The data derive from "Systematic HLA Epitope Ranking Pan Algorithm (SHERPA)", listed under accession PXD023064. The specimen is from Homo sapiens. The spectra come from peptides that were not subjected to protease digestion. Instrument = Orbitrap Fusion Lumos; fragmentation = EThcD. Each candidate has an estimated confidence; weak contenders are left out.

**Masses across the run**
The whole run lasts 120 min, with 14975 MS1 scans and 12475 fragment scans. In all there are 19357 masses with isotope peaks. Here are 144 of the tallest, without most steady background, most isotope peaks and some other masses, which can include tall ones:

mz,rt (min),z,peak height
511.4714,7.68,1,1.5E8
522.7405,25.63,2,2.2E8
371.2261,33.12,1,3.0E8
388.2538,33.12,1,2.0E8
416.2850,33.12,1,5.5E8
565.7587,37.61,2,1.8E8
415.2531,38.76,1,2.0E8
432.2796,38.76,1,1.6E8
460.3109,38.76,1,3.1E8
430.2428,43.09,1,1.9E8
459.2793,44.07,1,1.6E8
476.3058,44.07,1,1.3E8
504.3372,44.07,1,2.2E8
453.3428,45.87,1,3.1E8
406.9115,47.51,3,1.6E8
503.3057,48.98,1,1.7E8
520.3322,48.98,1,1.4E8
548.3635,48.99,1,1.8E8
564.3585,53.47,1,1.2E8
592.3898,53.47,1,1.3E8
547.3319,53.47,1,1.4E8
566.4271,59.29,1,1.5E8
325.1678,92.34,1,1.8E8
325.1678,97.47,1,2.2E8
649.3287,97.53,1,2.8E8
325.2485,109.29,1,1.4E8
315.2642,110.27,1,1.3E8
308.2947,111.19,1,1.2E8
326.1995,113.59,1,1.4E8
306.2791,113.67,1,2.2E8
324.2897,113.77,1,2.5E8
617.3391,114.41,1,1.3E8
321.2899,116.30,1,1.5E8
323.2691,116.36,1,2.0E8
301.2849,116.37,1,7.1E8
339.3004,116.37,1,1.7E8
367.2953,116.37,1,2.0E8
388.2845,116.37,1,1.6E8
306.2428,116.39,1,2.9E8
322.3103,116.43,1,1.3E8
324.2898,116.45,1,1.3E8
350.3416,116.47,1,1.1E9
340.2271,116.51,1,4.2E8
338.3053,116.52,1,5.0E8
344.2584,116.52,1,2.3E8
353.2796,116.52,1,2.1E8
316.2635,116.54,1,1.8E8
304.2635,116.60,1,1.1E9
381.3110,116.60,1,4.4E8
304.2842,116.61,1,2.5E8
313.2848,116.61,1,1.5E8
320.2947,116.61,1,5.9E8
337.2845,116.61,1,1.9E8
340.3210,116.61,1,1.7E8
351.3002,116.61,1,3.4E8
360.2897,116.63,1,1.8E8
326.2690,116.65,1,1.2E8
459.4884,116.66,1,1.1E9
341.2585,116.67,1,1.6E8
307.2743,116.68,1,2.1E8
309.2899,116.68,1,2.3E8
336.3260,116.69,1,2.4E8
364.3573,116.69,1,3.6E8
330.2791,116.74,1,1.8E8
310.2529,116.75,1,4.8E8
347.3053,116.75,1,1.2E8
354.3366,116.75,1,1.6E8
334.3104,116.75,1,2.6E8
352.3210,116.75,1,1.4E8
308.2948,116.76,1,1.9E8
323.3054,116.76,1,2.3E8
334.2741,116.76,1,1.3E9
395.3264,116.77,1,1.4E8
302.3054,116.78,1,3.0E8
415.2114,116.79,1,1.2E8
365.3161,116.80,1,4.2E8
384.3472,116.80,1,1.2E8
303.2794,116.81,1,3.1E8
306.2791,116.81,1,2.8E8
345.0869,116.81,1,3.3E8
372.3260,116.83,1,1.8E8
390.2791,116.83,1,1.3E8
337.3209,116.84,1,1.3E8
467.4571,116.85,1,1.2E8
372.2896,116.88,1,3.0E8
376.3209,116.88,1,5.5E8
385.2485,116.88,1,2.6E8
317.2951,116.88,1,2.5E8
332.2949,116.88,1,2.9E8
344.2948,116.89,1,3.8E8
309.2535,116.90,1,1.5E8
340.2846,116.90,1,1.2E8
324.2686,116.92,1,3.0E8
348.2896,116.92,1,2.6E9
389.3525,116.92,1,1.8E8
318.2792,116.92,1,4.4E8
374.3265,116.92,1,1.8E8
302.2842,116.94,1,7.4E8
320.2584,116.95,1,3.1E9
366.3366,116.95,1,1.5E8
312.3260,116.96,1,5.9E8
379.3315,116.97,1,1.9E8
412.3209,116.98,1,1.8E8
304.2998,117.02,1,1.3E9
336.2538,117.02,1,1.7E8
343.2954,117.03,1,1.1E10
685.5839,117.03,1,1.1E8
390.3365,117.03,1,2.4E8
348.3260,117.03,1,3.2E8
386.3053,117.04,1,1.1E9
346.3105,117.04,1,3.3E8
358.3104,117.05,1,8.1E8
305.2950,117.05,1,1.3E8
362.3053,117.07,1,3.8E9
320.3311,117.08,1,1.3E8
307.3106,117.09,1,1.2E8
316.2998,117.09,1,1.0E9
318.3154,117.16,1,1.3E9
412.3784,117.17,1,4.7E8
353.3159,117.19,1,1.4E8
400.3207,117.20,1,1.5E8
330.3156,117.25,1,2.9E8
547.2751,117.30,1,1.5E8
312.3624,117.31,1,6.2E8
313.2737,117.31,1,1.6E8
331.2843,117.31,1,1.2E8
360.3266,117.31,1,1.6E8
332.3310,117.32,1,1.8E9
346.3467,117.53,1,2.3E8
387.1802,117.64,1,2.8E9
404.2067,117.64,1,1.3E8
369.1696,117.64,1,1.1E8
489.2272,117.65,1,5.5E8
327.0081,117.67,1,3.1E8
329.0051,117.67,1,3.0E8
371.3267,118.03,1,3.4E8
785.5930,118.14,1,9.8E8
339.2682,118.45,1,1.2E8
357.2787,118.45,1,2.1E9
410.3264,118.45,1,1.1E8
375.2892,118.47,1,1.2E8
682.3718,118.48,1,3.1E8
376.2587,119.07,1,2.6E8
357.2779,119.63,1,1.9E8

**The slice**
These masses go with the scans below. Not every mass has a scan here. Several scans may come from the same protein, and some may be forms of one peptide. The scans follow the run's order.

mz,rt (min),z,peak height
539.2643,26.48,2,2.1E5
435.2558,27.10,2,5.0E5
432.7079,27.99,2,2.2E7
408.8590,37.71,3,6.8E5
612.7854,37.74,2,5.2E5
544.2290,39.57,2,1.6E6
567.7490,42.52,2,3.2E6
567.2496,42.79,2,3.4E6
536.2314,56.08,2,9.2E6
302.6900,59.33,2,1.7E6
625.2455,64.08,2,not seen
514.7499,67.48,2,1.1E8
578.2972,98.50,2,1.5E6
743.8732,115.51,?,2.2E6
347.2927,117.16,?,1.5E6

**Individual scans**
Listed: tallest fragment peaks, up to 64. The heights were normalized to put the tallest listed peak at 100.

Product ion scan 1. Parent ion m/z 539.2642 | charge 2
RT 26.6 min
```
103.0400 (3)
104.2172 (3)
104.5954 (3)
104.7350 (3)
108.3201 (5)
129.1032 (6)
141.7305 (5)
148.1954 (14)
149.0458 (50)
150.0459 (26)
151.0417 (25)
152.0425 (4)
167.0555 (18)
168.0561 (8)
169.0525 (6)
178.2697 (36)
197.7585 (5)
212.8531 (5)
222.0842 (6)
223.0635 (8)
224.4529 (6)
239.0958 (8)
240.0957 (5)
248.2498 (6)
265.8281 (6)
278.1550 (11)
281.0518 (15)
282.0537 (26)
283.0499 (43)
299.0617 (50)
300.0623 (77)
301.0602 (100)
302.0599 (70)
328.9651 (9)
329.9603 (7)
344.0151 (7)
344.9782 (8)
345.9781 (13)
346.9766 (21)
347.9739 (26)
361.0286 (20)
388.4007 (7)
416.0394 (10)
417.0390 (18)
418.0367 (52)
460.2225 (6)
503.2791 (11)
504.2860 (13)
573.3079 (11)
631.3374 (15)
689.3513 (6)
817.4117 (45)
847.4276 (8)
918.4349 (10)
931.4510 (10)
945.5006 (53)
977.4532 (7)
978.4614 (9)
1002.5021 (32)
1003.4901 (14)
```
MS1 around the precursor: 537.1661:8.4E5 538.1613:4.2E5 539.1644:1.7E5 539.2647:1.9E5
Peaks accounted for:
278.1550: y2
503.2791: z4
504.2860: z4+H
631.3374: z5
689.3513: c6
817.4117: c7
847.4276: y7
931.4510: y8-NH3
945.5006: c8
Peptide call: ETAEQLQKM - 90%
Protein: Protein mono-ADP-ribosyltransferase PARP4 (PARP4, Q9UKK3)

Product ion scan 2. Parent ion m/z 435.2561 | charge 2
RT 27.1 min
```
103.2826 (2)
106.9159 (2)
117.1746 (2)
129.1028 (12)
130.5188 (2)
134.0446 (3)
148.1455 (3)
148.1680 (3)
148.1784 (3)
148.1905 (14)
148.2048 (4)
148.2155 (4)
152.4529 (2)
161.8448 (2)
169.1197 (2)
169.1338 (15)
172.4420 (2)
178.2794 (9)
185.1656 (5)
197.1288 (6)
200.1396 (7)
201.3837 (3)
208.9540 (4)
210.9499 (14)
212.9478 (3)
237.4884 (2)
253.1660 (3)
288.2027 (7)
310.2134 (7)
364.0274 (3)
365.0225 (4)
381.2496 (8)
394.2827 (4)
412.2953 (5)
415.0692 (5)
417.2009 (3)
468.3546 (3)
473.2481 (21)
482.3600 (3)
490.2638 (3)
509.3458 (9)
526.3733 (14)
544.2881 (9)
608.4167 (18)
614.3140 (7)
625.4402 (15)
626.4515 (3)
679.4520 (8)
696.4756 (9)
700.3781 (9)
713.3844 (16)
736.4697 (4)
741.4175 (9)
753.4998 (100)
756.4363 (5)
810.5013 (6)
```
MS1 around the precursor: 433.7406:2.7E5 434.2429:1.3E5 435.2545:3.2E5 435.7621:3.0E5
Peaks accounted for:
134.0446: y1
169.1338: a2
197.1288: b2
200.1396: internal AK
310.2134: b3
381.2496: b4
412.2953: internal VLAK
473.2481: z5
509.3458: b5
526.3733: c5
544.2881: z6
608.4167: b6
625.4402: c6
679.4520: b7
696.4756: c7
736.4697: b8
753.4998: c8
756.4363: z8
Peptide call: PVLAKVAGD - 99%
Protein: Leucine-rich repeat-containing protein 59 (LRRC59, Q96AG4)

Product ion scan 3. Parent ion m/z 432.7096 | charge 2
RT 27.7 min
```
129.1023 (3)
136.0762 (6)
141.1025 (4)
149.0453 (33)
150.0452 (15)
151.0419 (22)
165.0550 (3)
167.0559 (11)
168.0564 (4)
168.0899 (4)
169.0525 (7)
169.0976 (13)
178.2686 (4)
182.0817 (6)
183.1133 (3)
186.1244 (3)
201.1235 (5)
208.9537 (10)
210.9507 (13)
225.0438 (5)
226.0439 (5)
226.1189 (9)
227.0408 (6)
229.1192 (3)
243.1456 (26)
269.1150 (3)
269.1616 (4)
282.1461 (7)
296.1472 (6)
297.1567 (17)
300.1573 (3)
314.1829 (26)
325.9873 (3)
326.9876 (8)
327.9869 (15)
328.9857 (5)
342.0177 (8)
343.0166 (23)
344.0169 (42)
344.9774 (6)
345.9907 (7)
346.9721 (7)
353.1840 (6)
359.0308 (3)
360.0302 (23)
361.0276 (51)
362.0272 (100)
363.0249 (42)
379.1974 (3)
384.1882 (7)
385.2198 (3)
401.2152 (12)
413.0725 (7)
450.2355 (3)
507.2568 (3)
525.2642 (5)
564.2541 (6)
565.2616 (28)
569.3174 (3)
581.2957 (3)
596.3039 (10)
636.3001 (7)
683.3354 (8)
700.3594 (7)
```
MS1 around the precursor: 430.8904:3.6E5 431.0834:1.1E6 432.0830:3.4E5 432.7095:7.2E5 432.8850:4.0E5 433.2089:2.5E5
Peaks accounted for:
136.0762: imm(Y)
182.0817: y1
201.1235: a2
229.1192: b2
269.1150: y2
282.1461: b3-H2O
300.1573: b3
379.1974: b4-H2O
450.2355: b5-H2O
507.2568: b6-H2O
525.2642: b6
565.2616: y6
596.3039: b7
636.3001: y7
683.3354: b8
700.3594: c8
Peptide call: EVAPAGASY - 90%
Protein: Ribosome biogenesis protein NOP53 (NOP53, Q9NZM5)

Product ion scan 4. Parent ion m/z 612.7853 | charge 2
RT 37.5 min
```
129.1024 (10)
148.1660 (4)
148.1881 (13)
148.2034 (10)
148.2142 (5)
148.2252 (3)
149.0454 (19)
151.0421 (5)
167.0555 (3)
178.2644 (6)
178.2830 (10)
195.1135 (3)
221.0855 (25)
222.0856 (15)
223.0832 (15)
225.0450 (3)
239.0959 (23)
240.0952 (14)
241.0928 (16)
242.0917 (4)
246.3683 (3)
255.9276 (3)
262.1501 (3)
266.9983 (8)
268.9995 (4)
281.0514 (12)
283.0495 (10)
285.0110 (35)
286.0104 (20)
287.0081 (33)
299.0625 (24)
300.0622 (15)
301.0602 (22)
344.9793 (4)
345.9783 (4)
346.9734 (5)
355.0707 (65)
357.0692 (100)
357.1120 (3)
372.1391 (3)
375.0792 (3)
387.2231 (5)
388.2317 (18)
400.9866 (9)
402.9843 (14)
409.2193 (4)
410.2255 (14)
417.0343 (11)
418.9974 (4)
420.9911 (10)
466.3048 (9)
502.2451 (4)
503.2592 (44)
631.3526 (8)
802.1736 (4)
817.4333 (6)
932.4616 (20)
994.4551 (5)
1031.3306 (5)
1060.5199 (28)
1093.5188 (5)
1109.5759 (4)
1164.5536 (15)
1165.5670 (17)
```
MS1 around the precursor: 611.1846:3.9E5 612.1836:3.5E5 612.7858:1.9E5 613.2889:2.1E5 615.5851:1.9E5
Peaks accounted for:
387.2231: c3-H
388.2317: c3
409.2193: c6 2+
503.2592: c4
631.3526: c5
817.4333: c6
932.4616: c7
994.4551: z7
1060.5199: c8
1093.5188: z8
Peptide call: DVRDKWDQY - 99%
Protein: Calcium homeostasis endoplasmic reticulum protein (CHERP, Q8IWX8)

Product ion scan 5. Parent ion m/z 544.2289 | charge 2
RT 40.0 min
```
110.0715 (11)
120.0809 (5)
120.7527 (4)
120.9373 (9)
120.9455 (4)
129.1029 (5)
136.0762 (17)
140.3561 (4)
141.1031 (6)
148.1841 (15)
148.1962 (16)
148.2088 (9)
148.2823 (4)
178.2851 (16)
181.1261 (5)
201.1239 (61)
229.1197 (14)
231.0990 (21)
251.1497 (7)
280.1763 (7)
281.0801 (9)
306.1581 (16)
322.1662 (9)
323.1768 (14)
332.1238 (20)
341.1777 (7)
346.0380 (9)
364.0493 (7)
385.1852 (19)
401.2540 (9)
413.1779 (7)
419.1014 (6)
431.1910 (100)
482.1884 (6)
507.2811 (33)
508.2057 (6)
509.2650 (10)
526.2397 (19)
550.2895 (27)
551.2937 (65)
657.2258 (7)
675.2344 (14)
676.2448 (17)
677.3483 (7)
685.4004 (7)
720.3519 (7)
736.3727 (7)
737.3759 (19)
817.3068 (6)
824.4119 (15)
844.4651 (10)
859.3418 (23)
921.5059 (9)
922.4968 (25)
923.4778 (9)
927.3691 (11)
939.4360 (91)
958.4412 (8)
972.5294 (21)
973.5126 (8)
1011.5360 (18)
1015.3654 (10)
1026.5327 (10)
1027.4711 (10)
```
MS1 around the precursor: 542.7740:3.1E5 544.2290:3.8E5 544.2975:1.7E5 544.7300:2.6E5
Peaks accounted for:
110.0715: imm(H)
201.1239: a2
229.1197: b2
281.0801: y2
306.1581: internal PAH
550.2895: c5-H
551.2937: c5
675.2344: z5
676.2448: z5+H
720.3519: b6
736.3727: c6-H
737.3759: c6
824.4119: c7
859.3418: y7
939.4360: c8
Peptide call: DIPAHWSDM[+15.9949] - 99%
Protein: Protein mono-ADP-ribosyltransferase PARP14 (PARP14, Q460N5)

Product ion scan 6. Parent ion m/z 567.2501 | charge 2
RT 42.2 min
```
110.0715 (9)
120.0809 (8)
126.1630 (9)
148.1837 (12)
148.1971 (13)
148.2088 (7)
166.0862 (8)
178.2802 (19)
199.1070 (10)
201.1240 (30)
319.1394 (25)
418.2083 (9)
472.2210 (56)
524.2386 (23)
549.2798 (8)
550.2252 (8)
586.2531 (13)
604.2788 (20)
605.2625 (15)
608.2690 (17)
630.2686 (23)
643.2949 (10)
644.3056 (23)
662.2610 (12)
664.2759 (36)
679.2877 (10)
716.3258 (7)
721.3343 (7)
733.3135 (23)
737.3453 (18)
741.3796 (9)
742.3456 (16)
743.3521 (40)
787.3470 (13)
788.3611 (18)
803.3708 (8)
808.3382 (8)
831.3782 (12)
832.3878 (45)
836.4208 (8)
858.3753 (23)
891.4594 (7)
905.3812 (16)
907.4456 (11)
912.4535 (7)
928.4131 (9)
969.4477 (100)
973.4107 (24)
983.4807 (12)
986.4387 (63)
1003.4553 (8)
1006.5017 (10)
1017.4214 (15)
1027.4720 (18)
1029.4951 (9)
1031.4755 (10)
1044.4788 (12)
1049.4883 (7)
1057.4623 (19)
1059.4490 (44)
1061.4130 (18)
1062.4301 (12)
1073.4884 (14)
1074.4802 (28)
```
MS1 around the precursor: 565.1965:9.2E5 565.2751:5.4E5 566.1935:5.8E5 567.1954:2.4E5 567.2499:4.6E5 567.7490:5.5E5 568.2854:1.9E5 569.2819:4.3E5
Peaks accounted for:
110.0715: imm(H)
201.1240: a2
319.1394: y2
418.2083: y3
664.2759: z5+H
679.2877: y5
733.3135: c6
808.3382: y6
831.3782: c7-H
832.3878: c7
905.3812: y7
969.4477: c8
1003.4553: z8+H
Peptide call: DIPETC[+57.0215]VHY - 99%
Protein: Nucleolar protein 6 (NOL6, Q9H6R4)

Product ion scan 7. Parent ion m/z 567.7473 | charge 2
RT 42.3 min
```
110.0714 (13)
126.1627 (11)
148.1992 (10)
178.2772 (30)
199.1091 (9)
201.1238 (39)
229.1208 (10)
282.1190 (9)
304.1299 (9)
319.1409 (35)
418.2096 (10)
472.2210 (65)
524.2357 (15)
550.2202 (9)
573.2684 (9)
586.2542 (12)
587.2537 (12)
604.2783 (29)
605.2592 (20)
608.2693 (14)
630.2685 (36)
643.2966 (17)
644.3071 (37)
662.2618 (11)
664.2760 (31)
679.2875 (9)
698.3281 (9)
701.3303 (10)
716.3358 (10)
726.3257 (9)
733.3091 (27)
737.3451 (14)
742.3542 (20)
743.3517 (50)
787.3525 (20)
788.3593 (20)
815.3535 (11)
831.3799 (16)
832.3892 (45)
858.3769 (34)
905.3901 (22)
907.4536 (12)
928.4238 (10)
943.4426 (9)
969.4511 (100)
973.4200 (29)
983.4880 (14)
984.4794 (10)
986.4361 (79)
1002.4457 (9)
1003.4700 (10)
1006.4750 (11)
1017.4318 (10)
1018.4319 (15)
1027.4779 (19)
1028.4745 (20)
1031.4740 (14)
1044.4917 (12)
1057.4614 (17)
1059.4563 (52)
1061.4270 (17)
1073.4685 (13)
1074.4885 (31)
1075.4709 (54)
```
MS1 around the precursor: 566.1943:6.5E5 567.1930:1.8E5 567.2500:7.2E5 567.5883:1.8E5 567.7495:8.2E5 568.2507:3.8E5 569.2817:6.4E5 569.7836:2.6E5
Peaks accounted for:
110.0714: imm(H)
282.1190: internal SGH
304.1299: a3
630.2685: c6
643.2966: z5
644.3071: z5+H
698.3281: y6-H2O
701.3303: z6+H
716.3358: y6
726.3257: b7
743.3517: c7
787.3525: z7
788.3593: z7+H
858.3769: c8
986.4361: c9
Peptide call: EAMSGHIDQF - 99%
Protein: Cytoskeleton-associated protein 5 (CKAP5, Q14008)

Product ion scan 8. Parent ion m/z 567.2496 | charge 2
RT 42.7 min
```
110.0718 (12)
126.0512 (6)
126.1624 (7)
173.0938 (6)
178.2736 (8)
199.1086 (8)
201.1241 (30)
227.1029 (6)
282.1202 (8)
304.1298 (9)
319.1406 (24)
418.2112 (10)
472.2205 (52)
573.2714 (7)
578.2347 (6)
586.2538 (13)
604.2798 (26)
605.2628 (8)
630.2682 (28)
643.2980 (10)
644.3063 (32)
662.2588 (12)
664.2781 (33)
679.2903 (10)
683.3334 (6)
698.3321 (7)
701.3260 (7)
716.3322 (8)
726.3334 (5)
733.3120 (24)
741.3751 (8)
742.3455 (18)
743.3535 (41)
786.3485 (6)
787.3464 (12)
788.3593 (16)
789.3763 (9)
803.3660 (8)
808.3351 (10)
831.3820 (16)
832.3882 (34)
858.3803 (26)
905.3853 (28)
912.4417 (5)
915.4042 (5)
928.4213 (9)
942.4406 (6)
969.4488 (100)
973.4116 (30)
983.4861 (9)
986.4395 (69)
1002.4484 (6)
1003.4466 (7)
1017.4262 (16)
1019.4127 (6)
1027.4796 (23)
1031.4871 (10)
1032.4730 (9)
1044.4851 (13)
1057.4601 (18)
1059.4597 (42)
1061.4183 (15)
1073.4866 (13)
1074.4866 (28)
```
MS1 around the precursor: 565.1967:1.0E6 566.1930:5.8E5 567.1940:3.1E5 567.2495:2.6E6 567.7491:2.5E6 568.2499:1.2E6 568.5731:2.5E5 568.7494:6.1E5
The same precursor as scan 6 and at about the same time. Recurring here: that scan's c6, c7, c8, y2, y3, y5, y6 and y7.
Peaks accounted for:
110.0718: imm(H)
201.1241: a2
304.1298: z2+H
319.1406: y2
418.2112: y3
578.2347: y4
664.2781: z5+H
679.2903: y5
733.3120: c6
808.3351: y6
831.3820: c7-H
832.3882: c7
905.3853: y7
969.4488: c8
1002.4484: z8
1003.4466: z8 13C
Peptide call: DIPETC[+57.0215]VHY - 99%
Protein: Nucleolar protein 6 (NOL6, Q9H6R4)

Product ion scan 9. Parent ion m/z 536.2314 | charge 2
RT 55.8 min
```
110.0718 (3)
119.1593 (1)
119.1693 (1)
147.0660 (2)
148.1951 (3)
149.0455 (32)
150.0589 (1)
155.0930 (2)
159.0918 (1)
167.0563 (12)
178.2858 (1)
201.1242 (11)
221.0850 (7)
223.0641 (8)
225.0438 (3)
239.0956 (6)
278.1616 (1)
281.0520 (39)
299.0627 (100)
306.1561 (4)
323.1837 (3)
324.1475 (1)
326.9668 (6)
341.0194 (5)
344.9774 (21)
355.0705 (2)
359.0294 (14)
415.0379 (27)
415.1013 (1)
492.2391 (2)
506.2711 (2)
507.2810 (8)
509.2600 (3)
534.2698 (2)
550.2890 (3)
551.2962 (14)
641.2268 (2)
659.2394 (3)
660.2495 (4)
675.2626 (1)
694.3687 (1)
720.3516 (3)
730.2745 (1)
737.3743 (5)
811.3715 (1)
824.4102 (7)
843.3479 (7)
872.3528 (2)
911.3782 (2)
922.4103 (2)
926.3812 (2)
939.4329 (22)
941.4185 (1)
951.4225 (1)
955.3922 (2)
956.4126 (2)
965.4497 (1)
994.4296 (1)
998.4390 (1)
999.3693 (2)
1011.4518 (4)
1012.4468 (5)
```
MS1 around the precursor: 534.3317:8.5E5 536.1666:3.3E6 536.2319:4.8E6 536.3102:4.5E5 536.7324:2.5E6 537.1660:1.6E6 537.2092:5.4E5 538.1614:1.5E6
Relative to scan 5, this peptide measures about 15.99 Da lighter. The peaks in common include scan 5's b6, c5, c6, c7 and c8. Shifted by that mass: that scan's y7 to 843.3479, z5 to 659.2394.
Peaks accounted for:
110.0718: imm(H)
150.0589: y1
159.0918: imm(W)
201.1242: a2
506.2711: a5
534.2698: b5
550.2890: c5-H
551.2962: c5
659.2394: z5
660.2495: z5+H
675.2626: y5
720.3516: b6
730.2745: z6
737.3743: c6
824.4102: c7
843.3479: y7
922.4103: b8
939.4329: c8
941.4185: z8+H
Peptide call: DIPAHWSDM - 99%
Protein: Protein mono-ADP-ribosyltransferase PARP14 (PARP14, Q460N5)

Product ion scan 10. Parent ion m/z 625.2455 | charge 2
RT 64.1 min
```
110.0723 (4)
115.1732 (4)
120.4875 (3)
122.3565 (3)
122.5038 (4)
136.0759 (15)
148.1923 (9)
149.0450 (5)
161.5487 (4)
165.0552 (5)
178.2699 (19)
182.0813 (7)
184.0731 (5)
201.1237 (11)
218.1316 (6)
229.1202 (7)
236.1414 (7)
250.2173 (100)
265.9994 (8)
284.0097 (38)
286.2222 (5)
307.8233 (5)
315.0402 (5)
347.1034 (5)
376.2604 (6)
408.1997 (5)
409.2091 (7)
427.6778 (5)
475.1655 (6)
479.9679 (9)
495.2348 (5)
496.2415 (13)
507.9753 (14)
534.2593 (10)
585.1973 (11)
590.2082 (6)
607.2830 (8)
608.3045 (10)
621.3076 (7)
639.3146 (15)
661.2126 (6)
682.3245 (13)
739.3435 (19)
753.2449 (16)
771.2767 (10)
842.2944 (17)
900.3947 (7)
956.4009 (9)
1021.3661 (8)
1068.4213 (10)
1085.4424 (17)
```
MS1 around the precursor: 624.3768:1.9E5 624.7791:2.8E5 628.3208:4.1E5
Peaks accounted for:
136.0759: imm(Y)
182.0813: y1
201.1237: a2
229.1202: b2
347.1034: internal C[+57.0215]GE
408.1997: c3-H
409.2091: c3
495.2348: c4-H
496.2415: c4
585.1973: y5
682.3245: c5
739.3435: c6
771.2767: y6
842.2944: z7
956.4009: c8
1021.3661: y8
1068.4213: b9
1085.4424: c9
Peptide call: EVYSWGC[+57.0215]GEY - 99%
Protein: Serine/threonine-protein kinase Nek9 (NEK9, Q8TD19)

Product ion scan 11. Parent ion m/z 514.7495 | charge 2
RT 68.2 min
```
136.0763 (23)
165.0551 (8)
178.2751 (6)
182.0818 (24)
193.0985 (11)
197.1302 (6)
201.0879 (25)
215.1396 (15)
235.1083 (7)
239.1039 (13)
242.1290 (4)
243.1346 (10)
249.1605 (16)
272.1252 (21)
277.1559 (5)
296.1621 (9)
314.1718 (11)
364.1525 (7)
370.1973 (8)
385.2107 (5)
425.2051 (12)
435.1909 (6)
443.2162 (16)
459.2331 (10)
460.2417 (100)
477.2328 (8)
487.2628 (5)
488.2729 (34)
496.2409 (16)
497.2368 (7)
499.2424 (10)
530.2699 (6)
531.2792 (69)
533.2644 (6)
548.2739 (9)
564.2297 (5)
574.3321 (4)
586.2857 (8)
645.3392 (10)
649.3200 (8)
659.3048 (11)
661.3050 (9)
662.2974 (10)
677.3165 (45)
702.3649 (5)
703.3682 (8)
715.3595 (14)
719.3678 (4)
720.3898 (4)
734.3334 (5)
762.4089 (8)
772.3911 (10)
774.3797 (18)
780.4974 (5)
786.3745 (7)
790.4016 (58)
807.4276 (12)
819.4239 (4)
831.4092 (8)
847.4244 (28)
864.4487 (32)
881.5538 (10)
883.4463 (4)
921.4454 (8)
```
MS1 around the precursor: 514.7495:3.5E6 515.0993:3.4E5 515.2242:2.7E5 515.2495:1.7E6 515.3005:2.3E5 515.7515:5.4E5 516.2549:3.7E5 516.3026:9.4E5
Peaks accounted for:
136.0763: imm(Y)
182.0818: y1
201.0879: internal AE
215.1396: a2
235.1083: internal AY
239.1039: y2
243.1346: b2
249.1605: internal YL-CO
272.1252: internal AEA
277.1559: internal YL
296.1621: b3-H2O
314.1718: b3
364.1525: internal EAY
385.2107: internal IAEA
425.2051: b4-H2O
435.1909: internal AEAY
443.2162: b4
459.2331: c4-H
460.2417: c4
477.2328: internal EAYL
496.2409: b5-H2O
530.2699: c5-H
531.2792: c5
586.2857: y5
649.3200: a6
659.3048: b6-H2O
677.3165: b6
762.4089: a7
772.3911: b7-H2O
786.3745: y7
790.4016: b7
807.4276: c7
819.4239: a8
847.4244: b8
864.4487: c8
Peptide call: EIAEAYLGY - 99%
Protein: Heat shock 70 kDa protein 1A (HSPA1A, P0DMV8)

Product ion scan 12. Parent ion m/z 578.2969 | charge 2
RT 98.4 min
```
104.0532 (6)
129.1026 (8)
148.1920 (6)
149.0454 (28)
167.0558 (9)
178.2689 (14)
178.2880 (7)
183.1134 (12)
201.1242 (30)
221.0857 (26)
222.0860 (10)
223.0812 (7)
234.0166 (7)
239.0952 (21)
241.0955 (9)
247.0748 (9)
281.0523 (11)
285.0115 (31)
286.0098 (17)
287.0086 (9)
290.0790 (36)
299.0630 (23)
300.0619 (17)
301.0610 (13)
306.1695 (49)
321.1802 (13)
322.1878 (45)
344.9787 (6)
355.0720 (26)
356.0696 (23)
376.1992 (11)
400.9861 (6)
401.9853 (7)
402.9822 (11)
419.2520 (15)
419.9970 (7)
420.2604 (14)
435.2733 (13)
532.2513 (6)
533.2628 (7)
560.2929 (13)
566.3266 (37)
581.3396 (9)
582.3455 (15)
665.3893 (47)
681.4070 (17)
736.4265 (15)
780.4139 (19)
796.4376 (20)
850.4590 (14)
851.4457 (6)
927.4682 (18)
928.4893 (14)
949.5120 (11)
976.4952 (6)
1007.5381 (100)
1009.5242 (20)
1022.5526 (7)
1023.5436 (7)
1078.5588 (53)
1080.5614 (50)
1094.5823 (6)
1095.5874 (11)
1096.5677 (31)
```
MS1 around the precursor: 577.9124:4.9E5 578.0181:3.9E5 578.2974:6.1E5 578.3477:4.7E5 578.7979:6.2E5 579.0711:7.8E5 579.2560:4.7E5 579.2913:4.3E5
Peaks accounted for:
104.0532: imm(M)
201.1242: a2
306.1695: z2
322.1878: y2
419.2520: z3
420.2604: z3+H
435.2733: y3
566.3266: z4
582.3455: y4
665.3893: z5
681.4070: y5
780.4139: z6
796.4376: y6
851.4457: c7
927.4682: y7
1007.5381: c8
1009.5242: y8-NH3
Peptide call: EVMDVFLRF - 99%
Protein: Chondroitin sulfate glucuronyltransferase (CHPF2, Q9P2E5)

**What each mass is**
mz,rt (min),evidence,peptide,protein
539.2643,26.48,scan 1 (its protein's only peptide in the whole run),ETAEQLQKM,PARP4 (rests on one peptide)
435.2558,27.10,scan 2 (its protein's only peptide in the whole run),PVLAKVAGD,LRRC59 (rests on one peptide)
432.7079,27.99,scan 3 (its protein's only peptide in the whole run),EVAPAGASY,NOP53 (rests on one peptide)
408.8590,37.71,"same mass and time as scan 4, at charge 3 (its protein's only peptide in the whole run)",DVRDKWDQY,CHERP (rests on one peptide)
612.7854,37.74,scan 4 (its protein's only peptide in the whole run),DVRDKWDQY,CHERP (rests on one peptide)
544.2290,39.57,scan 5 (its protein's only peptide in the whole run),DIPAHWSDM[+15.9949],PARP14 (rests on one peptide)
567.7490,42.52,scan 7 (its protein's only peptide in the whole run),EAMSGHIDQF,CKAP5 (rests on one peptide)
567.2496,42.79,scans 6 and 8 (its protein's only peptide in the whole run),DIPETC[+57.0215]VHY,NOL6 (rests on one peptide)
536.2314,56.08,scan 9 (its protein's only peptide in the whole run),DIPAHWSDM,PARP14 (rests on one peptide)
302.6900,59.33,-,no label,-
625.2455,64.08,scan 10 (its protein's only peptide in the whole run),EVYSWGC[+57.0215]GEY,NEK9 (rests on one peptide)
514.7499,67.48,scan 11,EIAEAYLGY,HSPA1A
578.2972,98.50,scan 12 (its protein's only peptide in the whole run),EVMDVFLRF,CHPF2 (rests on one peptide)
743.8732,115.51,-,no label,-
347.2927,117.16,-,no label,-